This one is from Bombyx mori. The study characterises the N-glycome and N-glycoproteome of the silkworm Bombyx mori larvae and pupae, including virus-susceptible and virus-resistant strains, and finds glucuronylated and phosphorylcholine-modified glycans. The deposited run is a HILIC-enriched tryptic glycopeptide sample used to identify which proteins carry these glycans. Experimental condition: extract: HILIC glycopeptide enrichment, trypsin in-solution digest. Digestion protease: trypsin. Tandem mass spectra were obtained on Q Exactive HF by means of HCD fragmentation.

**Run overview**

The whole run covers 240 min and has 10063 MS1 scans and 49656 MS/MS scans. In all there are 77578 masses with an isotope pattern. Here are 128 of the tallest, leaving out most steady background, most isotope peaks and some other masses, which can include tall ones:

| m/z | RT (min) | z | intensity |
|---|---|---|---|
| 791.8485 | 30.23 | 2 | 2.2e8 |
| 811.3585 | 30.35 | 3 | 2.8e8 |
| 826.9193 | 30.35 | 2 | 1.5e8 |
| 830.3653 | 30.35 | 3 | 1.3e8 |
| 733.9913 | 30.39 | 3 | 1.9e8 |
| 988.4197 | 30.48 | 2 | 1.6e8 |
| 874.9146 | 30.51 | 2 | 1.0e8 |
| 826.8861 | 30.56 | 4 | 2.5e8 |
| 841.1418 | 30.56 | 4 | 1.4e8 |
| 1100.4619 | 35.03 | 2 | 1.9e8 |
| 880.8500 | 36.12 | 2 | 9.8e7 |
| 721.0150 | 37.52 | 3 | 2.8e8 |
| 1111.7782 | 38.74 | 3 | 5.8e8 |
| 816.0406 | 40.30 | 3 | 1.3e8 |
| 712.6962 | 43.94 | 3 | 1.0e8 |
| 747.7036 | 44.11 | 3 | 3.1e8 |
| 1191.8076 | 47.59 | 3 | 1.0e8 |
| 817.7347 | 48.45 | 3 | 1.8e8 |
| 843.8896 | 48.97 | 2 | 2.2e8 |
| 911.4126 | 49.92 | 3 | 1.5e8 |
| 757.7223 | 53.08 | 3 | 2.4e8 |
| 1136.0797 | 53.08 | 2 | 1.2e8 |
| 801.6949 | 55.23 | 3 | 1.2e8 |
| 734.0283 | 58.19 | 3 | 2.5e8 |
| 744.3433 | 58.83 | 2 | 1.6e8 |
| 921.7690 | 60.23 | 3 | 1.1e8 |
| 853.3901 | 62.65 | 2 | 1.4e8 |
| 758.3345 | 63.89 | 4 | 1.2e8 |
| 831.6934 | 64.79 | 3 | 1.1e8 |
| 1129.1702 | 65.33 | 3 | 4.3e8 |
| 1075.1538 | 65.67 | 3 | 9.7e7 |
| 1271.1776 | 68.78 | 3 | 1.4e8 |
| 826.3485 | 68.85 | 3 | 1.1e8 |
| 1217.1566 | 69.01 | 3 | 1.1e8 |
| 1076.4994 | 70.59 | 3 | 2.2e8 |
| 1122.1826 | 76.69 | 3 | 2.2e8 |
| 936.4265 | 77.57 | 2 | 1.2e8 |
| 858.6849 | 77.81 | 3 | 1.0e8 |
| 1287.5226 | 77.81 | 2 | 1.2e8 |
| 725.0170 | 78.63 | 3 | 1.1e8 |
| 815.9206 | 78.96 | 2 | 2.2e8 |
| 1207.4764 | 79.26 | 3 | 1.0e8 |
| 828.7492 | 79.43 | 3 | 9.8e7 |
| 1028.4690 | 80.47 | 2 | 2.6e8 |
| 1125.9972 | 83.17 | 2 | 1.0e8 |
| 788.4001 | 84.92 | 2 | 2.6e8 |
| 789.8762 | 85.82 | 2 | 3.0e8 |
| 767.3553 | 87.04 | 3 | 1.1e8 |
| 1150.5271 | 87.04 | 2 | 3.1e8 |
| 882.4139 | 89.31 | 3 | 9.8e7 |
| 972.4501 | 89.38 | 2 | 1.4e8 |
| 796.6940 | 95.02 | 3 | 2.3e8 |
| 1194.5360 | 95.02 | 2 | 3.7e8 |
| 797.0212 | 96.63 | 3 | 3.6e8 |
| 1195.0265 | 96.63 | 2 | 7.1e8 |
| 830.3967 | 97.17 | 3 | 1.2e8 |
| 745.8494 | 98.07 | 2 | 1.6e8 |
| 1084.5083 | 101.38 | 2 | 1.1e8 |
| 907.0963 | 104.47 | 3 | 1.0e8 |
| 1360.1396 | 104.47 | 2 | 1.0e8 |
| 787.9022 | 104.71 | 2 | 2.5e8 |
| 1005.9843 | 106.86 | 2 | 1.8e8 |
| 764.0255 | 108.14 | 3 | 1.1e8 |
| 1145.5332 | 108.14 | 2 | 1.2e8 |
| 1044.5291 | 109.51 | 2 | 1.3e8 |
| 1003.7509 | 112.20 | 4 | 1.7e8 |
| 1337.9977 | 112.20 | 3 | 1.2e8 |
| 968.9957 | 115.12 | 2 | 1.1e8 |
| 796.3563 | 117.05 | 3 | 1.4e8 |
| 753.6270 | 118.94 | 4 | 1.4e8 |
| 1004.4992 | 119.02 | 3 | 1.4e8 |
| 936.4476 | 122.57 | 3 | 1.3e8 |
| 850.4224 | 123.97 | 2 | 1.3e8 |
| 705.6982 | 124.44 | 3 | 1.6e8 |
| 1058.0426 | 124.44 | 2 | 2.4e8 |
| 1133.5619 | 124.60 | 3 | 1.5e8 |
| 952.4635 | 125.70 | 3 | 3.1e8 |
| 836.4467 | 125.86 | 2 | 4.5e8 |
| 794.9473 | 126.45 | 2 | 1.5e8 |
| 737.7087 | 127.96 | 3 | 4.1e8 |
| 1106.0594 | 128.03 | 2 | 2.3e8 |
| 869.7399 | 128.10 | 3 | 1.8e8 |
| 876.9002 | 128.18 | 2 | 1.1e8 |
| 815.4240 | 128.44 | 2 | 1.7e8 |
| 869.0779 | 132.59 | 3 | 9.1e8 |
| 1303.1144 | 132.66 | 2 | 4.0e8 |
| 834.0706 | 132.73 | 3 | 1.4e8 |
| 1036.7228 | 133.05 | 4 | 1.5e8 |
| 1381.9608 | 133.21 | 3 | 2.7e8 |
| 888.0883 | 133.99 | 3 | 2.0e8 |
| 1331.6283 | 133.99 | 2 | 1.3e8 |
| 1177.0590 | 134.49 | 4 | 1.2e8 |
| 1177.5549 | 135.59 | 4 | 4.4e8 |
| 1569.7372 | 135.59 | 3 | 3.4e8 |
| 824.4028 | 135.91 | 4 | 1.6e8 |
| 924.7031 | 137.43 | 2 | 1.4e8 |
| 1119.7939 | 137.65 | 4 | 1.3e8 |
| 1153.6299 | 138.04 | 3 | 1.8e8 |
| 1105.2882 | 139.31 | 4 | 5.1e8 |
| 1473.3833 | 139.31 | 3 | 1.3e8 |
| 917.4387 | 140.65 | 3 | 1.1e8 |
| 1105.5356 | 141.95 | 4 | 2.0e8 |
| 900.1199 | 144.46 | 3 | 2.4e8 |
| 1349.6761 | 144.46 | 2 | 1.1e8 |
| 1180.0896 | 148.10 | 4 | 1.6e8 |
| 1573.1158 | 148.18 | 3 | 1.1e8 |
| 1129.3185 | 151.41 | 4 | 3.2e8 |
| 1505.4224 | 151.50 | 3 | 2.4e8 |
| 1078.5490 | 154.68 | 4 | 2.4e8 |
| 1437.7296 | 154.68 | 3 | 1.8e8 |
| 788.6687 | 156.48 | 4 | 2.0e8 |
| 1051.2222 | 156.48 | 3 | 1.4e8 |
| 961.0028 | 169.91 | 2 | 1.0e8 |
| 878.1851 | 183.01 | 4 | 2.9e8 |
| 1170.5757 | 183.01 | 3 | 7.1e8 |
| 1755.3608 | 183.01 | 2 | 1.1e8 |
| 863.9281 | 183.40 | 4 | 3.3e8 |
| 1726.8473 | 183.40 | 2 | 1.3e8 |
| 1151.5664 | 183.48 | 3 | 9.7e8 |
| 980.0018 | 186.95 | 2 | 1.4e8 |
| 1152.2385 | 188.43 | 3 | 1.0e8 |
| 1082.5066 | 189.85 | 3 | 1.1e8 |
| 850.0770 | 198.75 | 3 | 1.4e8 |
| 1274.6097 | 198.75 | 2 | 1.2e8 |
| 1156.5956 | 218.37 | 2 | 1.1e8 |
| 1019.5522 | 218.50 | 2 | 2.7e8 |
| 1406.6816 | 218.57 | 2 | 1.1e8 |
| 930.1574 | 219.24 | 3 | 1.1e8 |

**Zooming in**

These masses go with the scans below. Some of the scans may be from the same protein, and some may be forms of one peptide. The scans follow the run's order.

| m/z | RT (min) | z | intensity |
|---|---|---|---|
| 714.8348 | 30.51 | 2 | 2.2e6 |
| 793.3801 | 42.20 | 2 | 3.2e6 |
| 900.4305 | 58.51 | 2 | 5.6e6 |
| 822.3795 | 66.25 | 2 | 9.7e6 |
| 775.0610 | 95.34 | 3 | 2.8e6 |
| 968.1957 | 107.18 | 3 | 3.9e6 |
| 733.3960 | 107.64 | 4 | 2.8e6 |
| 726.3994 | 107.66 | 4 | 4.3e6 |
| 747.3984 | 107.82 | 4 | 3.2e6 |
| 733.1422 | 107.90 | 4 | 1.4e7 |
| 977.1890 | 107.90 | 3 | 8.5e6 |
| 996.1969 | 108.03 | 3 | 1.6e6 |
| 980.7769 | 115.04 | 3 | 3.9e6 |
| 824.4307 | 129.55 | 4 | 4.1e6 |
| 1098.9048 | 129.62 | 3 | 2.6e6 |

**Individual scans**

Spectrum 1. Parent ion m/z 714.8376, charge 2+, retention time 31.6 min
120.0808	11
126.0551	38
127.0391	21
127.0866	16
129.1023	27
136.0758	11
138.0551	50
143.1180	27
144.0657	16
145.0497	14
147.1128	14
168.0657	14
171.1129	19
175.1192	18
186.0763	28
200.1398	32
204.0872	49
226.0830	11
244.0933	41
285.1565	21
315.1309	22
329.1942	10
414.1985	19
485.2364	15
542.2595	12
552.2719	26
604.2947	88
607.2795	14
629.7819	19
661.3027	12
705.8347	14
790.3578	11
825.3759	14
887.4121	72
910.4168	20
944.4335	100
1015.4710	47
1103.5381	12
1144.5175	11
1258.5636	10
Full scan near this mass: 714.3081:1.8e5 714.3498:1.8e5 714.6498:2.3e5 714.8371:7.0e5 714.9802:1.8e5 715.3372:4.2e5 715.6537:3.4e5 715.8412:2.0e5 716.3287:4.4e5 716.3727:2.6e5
Annotated peaks: 944.4335 y10; 604.2947 y6; 887.4121 y9; 1015.4710 y11; 244.0933 internal NE; 143.1180 a2; 129.1023 y1-H2O; 315.1309 internal NEA; 285.1565 b3; 171.1129 b2; 629.7819 y13++; 414.1985 b4; 485.2364 b5; 825.3759 b9; 147.1128 y1; 705.8347 parent-H2O++; 542.2595 b6; 1144.5175 y12; 226.0830 internal NE-H2O; 790.3578 y8; 1258.5636 y13
Best hit: AVNEAGPGEPSDASK
ID confidence: very strong
Could also be: none found
From: Hemolin (A0A8R2M820)

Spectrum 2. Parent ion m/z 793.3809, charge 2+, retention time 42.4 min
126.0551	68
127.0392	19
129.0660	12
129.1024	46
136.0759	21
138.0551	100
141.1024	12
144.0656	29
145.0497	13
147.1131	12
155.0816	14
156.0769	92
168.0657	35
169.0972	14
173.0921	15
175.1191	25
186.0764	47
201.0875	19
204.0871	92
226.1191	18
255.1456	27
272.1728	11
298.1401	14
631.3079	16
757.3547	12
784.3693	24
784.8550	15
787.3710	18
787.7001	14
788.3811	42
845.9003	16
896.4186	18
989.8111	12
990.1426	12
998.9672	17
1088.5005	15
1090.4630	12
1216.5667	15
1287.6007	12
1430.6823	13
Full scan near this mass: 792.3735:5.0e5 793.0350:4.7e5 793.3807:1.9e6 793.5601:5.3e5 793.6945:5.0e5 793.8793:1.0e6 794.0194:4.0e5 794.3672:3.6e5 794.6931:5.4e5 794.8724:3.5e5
Annotated peaks: 156.0769 y1; 255.1456 y2; 784.3693 parent-H2O++; 201.0875 b2; 173.0921 a2; 1430.6823 b14; 1090.4630 b11
Best hit: AENSSGKDEATIQVH
ID confidence: moderate
Could also be: none found
From: Hemolin (A0A8R2M820), if the peptide is right

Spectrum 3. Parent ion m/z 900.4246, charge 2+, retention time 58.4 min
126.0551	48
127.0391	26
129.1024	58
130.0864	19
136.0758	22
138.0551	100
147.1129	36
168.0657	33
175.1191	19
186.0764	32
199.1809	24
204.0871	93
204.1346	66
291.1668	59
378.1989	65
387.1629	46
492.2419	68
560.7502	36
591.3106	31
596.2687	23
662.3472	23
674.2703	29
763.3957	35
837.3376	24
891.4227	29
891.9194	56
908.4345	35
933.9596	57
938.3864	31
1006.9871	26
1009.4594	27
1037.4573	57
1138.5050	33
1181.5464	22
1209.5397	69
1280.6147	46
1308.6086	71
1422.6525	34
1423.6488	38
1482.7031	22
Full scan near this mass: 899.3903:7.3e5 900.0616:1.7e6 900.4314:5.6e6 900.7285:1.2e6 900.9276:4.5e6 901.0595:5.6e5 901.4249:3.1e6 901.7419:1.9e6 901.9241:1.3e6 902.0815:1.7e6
Annotated peaks: 1308.6086 b12; 1209.5397 b11; 492.2419 y5; 204.1346 y2; 378.1989 y4; 291.1668 y3; 129.1024 y1-H2O; 1037.4573 b9; 891.9194 parent-NH3++; 387.1629 b3; 1280.6147 a12; 1423.6488 b13 isotope; 560.7502 b10-H2O++; 147.1129 y1; 763.3957 y8; 1422.6525 b13; 1138.5050 b10; 938.3864 b8; 591.3106 y6; 674.2703 b6; 891.4227 parent-H2O++; 1009.4594 a9; 837.3376 b7; 596.2687 b11-H2O++; 662.3472 y7; 136.0758 Y immonium; 1181.5464 a11; 130.0864 y1-NH3
Best hit: RDDTGEYTVTAVNSSGK
ID confidence: very strong
Could also be: none found
From: Hemolin (A0A8R2M820)

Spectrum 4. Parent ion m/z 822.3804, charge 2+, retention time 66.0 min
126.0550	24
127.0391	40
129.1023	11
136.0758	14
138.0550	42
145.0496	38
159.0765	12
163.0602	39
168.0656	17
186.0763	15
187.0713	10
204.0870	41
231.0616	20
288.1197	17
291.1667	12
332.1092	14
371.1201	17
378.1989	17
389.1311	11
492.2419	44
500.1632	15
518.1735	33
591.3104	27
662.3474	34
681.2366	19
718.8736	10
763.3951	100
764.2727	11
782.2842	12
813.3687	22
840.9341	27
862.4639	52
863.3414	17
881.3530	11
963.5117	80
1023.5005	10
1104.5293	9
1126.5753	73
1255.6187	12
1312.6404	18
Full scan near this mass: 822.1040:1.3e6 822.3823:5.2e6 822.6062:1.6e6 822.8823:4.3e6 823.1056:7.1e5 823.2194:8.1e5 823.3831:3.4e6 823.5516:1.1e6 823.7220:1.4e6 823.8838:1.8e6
Compared with scan 3, the neutral mass is about 156.09 Da lighter. The peaks in common include that scan's y3, y4, y5, y6, y7 and y8. Moved by the same mass: scan 3's b6 to 518.1735 (b5 here), b7 to 681.2366 (b6 here), b8 to 782.2842 (b7 here), b9 to 881.3530 (b8 here).
Annotated peaks: 763.3951 y8; 963.5117 y10; 1126.5753 y11; 862.4639 y9; 492.2419 y5; 662.3474 y7; 518.1735 b5; 591.3104 y6; 813.3687 parent-H2O++; 231.0616 b2; 681.2366 b6; 1312.6404 y13; 371.1201 b4-H2O; 378.1989 y4; 288.1197 internal TGE; 863.3414 b8-H2O; 500.1632 b5-H2O; 136.0758 Y immonium; 332.1092 b3; 782.2842 b7; 1255.6187 y12; 159.0765 internal TG; 291.1667 y3; 129.1023 y1-H2O; 389.1311 b4; 764.2727 b7-H2O; 881.3530 b8; 187.0713 internal GE
Best hit: DDTGEYTVTAVNSSGK
ID confidence: very strong
Could also be: none found
From: Hemolin (A0A8R2M820)

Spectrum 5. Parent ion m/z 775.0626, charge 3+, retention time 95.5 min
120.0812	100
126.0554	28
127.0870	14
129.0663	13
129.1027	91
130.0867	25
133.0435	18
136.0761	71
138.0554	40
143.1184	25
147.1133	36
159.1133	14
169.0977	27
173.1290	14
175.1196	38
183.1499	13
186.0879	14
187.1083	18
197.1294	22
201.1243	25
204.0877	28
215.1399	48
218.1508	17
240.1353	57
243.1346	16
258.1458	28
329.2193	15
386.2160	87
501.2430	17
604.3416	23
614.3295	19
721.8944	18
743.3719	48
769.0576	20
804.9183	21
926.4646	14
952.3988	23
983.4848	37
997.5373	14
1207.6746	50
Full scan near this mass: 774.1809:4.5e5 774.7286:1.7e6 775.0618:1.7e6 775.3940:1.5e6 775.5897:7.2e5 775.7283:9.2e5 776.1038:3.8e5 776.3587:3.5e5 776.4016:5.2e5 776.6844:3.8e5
Annotated peaks: 129.1027 y1-H2O; 240.1353 b3-H2O; 1207.6746 y11; 983.4848 y18++; 147.1133 y1; 258.1458 b3; 169.0977 b2-H2O; 201.1243 y2-NH3; 130.0867 y1-NH3; 604.3416 y11++; 804.9183 y15++; 769.0576 parent-NH3+++; 187.1083 b2; 218.1508 y2; 926.4646 y17++; 159.1133 a2; 997.5373 y9
Best hit: VSAVNNEGQSEPLEAEHSIIAK at M+1
ID confidence: strong
Could also be: none found
From: Hemolin (A0A8R2M820)

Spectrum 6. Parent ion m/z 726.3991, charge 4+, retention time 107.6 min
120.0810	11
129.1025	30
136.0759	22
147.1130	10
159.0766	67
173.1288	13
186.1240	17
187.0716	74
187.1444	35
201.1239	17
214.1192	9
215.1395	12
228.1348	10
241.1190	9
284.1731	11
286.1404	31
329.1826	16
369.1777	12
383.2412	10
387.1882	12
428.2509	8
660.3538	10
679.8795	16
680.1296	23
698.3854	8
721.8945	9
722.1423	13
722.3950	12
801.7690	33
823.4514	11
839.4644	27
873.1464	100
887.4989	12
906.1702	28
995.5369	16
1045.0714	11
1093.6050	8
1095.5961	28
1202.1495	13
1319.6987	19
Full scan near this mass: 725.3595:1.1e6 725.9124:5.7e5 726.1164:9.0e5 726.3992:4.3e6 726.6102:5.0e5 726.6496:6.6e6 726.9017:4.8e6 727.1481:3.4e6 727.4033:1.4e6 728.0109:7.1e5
Annotated peaks: 873.1464 y24+++; 187.0716 b2; 159.0766 a2; 187.1444 internal TI-CO; 801.7690 y22+++; 286.1404 b3; 129.1025 y1-H2O; 1095.5961 y20++; 906.1702 y25+++; 839.4644 y23+++; 680.1296 y25++++ isotope; 1319.6987 y12; 201.1239 internal VT; 186.1240 internal NV-CO; 679.8795 y25++++; 995.5369 y18++; 329.1826 internal TIN; 1202.1495 y22++; 722.1423 parent-NH3++++; 173.1288 internal VT-CO; 387.1882 b4; 887.4989 y16++; 215.1395 internal TI; 369.1777 b4-H2O; 722.3950 parent-NH3++++ isotope; 284.1731 y2; 823.4514 y15++; 1045.0714 y19++; 660.3538 y12++; 147.1130 y1; 383.2412 y3; 228.1348 internal IN; 214.1192 internal NV; 721.8945 parent-H2O++++; 1093.6050 y10; 698.3854 y6; 428.2509 internal VTIN
Best hit: DAVTINVTVTDKPTKPEGPIQISDVHK
ID confidence: very strong
Could also be: none found
From: Hemolin (A0A8R2M820)

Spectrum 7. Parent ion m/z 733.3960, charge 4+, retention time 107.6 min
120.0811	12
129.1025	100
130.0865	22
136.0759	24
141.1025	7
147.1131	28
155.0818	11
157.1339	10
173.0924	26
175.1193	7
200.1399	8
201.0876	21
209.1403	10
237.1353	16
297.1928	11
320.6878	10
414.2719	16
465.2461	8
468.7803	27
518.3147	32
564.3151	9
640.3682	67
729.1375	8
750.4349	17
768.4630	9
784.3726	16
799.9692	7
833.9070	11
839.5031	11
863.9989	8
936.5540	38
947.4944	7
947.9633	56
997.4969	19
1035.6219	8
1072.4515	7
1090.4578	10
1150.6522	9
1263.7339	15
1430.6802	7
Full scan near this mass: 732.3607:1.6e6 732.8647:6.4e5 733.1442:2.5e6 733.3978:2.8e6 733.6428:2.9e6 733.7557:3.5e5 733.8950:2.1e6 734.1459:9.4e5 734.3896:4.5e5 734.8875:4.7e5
Annotated peaks: 129.1025 y1-H2O; 640.3682 y6; 947.9633 b18++; 936.5540 y9; 518.3147 y10++; 147.1131 y1; 468.7803 y9++; 173.0924 a2; 130.0865 y1-NH3; 201.0876 b2; 997.4969 b19++; 750.4349 y14++; 414.2719 y4; 237.1353 internal VH; 784.3726 b15++; 1263.7339 y12; 297.1928 internal PAK; 839.5031 y8; 833.9070 b16++; 155.0818 internal GP; 1090.4578 b11; 209.1403 internal VH-CO; 320.6878 y6++; 768.4630 y7; 1150.6522 y11; 465.2461 internal HVLD; 200.1399 internal AK; 1035.6219 y10; 863.9989 y16++; 1072.4515 b11-H2O; 799.9692 y15++; 1430.6802 b14
Best hit: AENSSGKDEATIQVHVLDVPAKPEGPLK at M+1
ID confidence: very strong
Could also be: none found
From: Hemolin (A0A8R2M820)

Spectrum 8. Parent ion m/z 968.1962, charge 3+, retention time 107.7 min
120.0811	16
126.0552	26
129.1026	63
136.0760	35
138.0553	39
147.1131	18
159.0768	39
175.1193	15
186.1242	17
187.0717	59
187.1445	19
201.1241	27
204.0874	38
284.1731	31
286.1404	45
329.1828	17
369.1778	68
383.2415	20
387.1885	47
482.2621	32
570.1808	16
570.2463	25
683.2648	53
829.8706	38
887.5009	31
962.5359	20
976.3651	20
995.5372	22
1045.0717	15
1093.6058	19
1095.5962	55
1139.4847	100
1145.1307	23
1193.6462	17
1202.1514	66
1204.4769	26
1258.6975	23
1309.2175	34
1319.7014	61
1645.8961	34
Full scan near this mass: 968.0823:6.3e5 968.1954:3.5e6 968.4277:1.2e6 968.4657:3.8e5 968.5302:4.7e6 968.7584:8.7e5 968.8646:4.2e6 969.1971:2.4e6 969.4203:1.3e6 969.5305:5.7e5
Same neutral mass as scan 6, in a different charge state and at about the same time. Recurring here: scan 6's y3, y10, y12, y16++, y18++, y19++, y20++ and y22++.
Annotated peaks: 369.1778 b4-H2O; 1202.1514 y22++; 129.1026 y1-H2O; 1319.7014 y12; 187.0717 b2; 1095.5962 y20++; 387.1885 b4; 286.1404 b3; 159.0768 a2; 1309.2175 y24++; 1645.8961 y15; 482.2621 b5-H2O; 284.1731 y2; 887.5009 y16++; 201.1241 internal VT; 1145.1307 y21++; 1258.6975 y23++; 995.5372 y18++; 383.2415 y3; 1093.6058 y10; 147.1131 y1; 329.1828 internal TIN; 1193.6462 y22-NH3++; 1045.0717 y19++
Best hit: DAVTINVTVTDKPTKPEGPIQISDVHK
ID confidence: very strong
Could also be: none found
From: Hemolin (A0A8R2M820)

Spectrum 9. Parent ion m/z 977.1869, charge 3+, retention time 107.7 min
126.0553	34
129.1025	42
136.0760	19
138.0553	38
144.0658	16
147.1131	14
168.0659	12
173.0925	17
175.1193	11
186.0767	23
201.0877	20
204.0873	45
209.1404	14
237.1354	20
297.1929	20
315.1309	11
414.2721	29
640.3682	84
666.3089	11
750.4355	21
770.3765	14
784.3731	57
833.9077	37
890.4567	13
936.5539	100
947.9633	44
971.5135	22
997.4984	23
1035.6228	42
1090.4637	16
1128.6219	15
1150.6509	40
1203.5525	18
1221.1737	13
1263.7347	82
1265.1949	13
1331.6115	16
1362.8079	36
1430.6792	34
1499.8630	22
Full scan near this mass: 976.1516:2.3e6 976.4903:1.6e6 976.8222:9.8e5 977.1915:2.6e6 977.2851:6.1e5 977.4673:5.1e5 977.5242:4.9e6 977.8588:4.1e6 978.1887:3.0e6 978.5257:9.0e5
Annotated peaks: 936.5539 y9; 640.3682 y6; 1263.7347 y12; 784.3731 b15++; 947.9633 b18++; 1035.6228 y10; 129.1025 y1-H2O; 1150.6509 y11; 833.9077 b16++; 1362.8079 y13; 1430.6792 b14; 414.2721 y4; 997.4984 b19++; 1499.8630 y14; 971.5135 parent-NH3+++; 750.4355 y14++; 201.0877 b2; 297.1929 internal PAK; 237.1354 internal VH; 1203.5525 b12; 173.0925 a2; 1331.6115 b13; 1090.4637 b11; 1128.6219 y21++; 209.1404 internal VH-CO; 147.1131 y1; 890.4567 b17++; 1221.1737 y23++; 315.1309 b3; 666.3089 b13++
Best hit: AENSSGKDEATIQVHVLDVPAKPEGPLK
ID confidence: very strong
Could also be: none found
From: Hemolin (A0A8R2M820)

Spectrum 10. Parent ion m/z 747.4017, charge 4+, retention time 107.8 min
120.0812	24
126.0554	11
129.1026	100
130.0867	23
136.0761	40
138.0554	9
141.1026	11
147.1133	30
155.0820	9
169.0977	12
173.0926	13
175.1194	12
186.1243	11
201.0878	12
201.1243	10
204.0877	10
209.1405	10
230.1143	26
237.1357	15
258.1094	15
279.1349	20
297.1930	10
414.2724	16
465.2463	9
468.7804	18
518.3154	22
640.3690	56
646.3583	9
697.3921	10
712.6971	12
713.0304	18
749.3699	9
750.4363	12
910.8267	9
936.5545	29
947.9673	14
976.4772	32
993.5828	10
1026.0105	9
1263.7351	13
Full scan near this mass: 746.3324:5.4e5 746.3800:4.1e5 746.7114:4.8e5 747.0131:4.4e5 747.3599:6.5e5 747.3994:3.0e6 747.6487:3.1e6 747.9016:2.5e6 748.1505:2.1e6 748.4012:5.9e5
Annotated peaks: none made
Best hit: no peptide assigned

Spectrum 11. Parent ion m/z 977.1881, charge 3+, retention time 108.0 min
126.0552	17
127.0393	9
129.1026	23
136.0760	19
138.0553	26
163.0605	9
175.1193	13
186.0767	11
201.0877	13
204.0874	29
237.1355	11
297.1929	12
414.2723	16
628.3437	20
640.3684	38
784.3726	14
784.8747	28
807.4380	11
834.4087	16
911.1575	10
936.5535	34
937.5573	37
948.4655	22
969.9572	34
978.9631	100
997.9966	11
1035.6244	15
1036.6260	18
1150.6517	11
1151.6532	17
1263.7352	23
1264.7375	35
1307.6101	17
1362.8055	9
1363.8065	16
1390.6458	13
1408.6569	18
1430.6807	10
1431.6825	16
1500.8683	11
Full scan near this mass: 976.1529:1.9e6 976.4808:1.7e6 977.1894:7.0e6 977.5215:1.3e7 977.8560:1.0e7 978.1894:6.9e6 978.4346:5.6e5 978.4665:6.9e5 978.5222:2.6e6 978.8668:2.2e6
Same precursor as scan 9 and at about the same time. The peaks in common include that scan's b15++, y4, y6, y9, y10, y11, y12 and y13.
Annotated peaks: 640.3684 y6; 937.5573 y9 isotope; 1264.7375 y12 isotope; 936.5535 y9; 129.1026 y1-H2O; 1263.7352 y12; 1036.6260 y10 isotope; 1431.6825 b14 isotope; 414.2723 y4; 1035.6244 y10; 784.3726 b15++; 201.0877 b2; 297.1929 internal PAK; 1150.6517 y11; 1430.6807 b14; 1362.8055 y13
Best hit: AENSSGKDEATIQVHVLDVPAKPEGPLK
ID confidence: strong
Could also be: none found
From: Hemolin (A0A8R2M820)

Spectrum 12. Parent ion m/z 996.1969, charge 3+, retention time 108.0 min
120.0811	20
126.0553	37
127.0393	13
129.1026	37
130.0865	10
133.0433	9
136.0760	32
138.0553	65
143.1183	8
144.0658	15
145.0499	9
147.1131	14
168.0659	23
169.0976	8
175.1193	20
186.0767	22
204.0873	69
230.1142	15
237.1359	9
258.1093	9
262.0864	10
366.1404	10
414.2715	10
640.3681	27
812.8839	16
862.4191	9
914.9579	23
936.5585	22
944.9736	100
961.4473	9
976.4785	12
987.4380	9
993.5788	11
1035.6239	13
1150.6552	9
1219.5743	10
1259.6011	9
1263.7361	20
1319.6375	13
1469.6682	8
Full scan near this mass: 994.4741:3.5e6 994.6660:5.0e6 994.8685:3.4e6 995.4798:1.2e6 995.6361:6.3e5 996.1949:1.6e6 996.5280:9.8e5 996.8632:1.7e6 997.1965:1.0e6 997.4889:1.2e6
Annotated peaks: 129.1026 y1-H2O; 640.3681 y6; 936.5585 y9; 1263.7361 y12; 812.8839 b15++; 230.1142 a2; 147.1131 y1; 1035.6239 y10; 976.4785 b18++; 414.2715 y4; 130.0865 y1-NH3; 258.1093 b2; 1150.6552 y11; 862.4191 b16++
Best hit: (cam)-AENSSGKDEATIQVHVLDVPAKPEGPLK
ID confidence: very weak
Could also be: AE(cam)NSSGKDEATIQVHVLDVPAKPEGPLK, very weak
From: Hemolin (A0A8R2M820), if the peptide is right

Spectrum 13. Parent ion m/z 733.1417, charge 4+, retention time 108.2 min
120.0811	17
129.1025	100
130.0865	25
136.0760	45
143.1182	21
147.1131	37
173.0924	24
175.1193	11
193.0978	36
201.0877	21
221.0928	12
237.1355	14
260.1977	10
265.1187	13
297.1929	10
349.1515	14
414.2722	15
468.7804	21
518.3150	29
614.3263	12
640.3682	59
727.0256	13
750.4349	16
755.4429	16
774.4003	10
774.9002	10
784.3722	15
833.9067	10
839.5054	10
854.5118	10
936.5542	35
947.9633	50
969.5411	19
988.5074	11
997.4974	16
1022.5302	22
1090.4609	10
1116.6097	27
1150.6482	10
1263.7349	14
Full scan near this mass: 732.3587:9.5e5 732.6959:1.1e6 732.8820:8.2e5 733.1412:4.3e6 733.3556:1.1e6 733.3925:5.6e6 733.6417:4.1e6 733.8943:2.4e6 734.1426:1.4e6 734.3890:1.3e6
Same neutral mass as scan 9, in a different charge state. Recurring here: that scan's b19++, y1, y4, y6, y9, y11, y12 and y14++.
Annotated peaks: 129.1025 y1-H2O; 640.3682 y6; 947.9633 b18++; 147.1131 y1; 936.5542 y9; 518.3150 y10++; 130.0865 y1-NH3; 173.0924 a2; 468.7804 y9++; 201.0877 b2; 750.4349 y14++; 997.4974 b19++; 784.3722 b15++; 414.2722 y4; 1263.7349 y12; 237.1355 internal VH; 839.5054 y8; 260.1977 y2; 297.1929 internal PAK; 1090.4609 b11; 833.9067 b16++; 1150.6482 y11
Best hit: AENSSGKDEATIQVHVLDVPAKPEGPLK
ID confidence: strong
Could also be: none found
From: Hemolin (A0A8R2M820)

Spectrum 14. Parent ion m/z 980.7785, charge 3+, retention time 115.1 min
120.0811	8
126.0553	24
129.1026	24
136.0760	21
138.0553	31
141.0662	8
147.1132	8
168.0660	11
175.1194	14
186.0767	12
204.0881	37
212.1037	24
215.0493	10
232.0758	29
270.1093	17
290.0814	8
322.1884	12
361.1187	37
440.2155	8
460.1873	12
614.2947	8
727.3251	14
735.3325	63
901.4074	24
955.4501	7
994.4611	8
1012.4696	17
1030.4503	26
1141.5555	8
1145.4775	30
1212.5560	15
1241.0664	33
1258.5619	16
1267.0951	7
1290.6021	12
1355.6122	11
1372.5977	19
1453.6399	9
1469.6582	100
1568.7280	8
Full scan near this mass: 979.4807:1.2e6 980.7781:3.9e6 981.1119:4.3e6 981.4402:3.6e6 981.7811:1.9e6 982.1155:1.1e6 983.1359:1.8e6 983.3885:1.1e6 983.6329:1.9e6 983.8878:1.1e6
Annotated peaks: 1469.6582 y12; 735.3325 y12++; 361.1187 b3; 1241.0664 y22++; 1145.4775 y9; 232.0758 b2; 1030.4503 y8; 901.4074 y7; 212.1037 internal PN; 136.0760 Y immonium; 1258.5619 y10; 1212.5560 y21++; 175.1194 y1; 727.3251 b14-H2O++; 460.1873 b4; 1290.6021 y23++; 322.1884 y2; 1453.6399 b14-H2O; 614.2947 y4; 290.0814 internal C(cam)E; 120.0811 F immonium; 440.2155 internal PNLD
Best hit: AC(cam)EVGPNDNDKATVPNLDEGTEYEFR
ID confidence: very strong
Could also be: none found
From: Hemolin (A0A8R2M820)

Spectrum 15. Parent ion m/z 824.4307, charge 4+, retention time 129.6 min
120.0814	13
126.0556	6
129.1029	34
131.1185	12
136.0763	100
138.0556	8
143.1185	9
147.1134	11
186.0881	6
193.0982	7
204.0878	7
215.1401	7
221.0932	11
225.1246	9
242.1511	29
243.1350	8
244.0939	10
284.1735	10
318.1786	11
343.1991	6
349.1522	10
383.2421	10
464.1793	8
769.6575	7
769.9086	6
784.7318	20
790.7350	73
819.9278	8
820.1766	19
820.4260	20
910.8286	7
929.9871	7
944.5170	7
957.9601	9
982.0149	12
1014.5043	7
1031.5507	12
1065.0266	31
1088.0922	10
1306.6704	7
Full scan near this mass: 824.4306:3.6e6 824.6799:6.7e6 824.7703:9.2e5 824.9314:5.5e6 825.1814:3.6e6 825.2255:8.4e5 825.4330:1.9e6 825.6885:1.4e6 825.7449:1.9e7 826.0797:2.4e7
Annotated peaks: 136.0763 Y immonium; 129.1029 y1-H2O; 820.4260 parent-NH3++++ isotope; 820.1766 parent-NH3++++; 1031.5507 y19++; 982.0149 y18++; 147.1134 y1; 221.0932 b2; 1088.0922 y20++; 244.0939 internal QD; 349.1522 b3; 284.1735 y2; 383.2421 y3; 225.1246 internal EL-H2O; 243.1350 internal EL; 819.9278 parent-H2O++++; 464.1793 b4; 215.1401 internal EL-CO; 1306.6704 y12; 910.8286 y25+++; 193.0982 a2; 944.5170 y26+++; 186.0881 internal GQ
Best hit: YGQDTAELEIIVTSKPDKPEGPLEVSDVHK
ID confidence: strong
Could also be: none found
From: Hemolin (A0A8R2M820)

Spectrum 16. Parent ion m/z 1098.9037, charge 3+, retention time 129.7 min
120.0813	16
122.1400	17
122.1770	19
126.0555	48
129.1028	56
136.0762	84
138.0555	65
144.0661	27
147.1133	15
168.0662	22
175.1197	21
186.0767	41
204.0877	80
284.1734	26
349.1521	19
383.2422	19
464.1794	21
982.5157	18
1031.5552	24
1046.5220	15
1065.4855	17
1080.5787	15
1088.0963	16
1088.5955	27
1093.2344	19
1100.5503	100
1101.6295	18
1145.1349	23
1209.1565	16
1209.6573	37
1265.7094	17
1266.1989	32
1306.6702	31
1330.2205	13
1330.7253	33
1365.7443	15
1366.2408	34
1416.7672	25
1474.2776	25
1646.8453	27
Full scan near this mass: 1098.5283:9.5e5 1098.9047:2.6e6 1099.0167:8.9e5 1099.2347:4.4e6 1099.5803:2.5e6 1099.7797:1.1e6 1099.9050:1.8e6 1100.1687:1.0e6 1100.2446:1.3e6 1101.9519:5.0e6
Same neutral mass as scan 15, in a different charge state and at about the same time. Recurring here: scan 15's b3, b4, y1, y2, y3, y12, y19++ and y20++.
Annotated peaks: 136.0762 Y immonium; 129.1028 y1-H2O; 1209.6573 y22++ isotope; 1366.2408 y25++ isotope; 1330.7253 y24++ isotope; 1306.6702 y12; 1646.8453 y15; 1088.5955 y20++ isotope; 284.1734 y2; 1416.7672 y13-H2O; 1031.5552 y19++; 464.1794 b4; 1093.2344 parent-NH3+++; 349.1521 b3; 383.2422 y3; 1265.7094 y23++; 1088.0963 y20++; 1209.1565 y22++; 1365.7443 y25++; 1080.5787 y10; 147.1133 y1; 1330.2205 y24++
Best hit: YGQDTAELEIIVTSKPDKPEGPLEVSDVHK
ID confidence: strong
Could also be: none found
From: Hemolin (A0A8R2M820)

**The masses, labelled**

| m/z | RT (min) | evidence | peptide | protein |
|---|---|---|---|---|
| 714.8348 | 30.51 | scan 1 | AVNEAGPGEPSDASK | Hemolin (A0A8R2M820) |
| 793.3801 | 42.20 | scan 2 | AENSSGKDEATIQVH (uncertain) | Hemolin (A0A8R2M820), if the peptide is right |
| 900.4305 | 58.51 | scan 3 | RDDTGEYTVTAVNSSGK | Hemolin (A0A8R2M820) |
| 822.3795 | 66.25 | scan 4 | DDTGEYTVTAVNSSGK | Hemolin (A0A8R2M820) |
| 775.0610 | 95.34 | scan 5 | VSAVNNEGQSEPLEAEHSIIAK at M+1 | Hemolin (A0A8R2M820) |
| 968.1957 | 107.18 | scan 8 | DAVTINVTVTDKPTKPEGPIQISDVHK | Hemolin (A0A8R2M820) |
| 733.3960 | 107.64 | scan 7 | AENSSGKDEATIQVHVLDVPAKPEGPLK at M+1 | Hemolin (A0A8R2M820) |
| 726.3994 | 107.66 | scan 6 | DAVTINVTVTDKPTKPEGPIQISDVHK | Hemolin (A0A8R2M820) |
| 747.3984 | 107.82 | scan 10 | no label | - |
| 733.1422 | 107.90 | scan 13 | AENSSGKDEATIQVHVLDVPAKPEGPLK | Hemolin (A0A8R2M820) |
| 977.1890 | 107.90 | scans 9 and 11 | AENSSGKDEATIQVHVLDVPAKPEGPLK | Hemolin (A0A8R2M820) |
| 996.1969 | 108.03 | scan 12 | (cam)-AENSSGKDEATIQVHVLDVPAKPEGPLK (only a guess) | Hemolin (A0A8R2M820), if the peptide is right |
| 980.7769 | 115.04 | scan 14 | AC(cam)EVGPNDNDKATVPNLDEGTEYEFR | Hemolin (A0A8R2M820) |
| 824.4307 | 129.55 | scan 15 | YGQDTAELEIIVTSKPDKPEGPLEVSDVHK | Hemolin (A0A8R2M820) |
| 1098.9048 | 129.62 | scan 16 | YGQDTAELEIIVTSKPDKPEGPLEVSDVHK | Hemolin (A0A8R2M820) |

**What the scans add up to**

- Scans 1, 3, 4, 5, 6, 7, 8, 9, 11, 13, 14, 15 and 16: 8 peptides of Hemolin (A0A8R2M820). These scans cover residues 5122-5149, 5214-5235, 5290-5315, 5318-5332, 5422-5451 and 5705-5748 of its 9878 residues. Scans 2 and 12 may belong here too.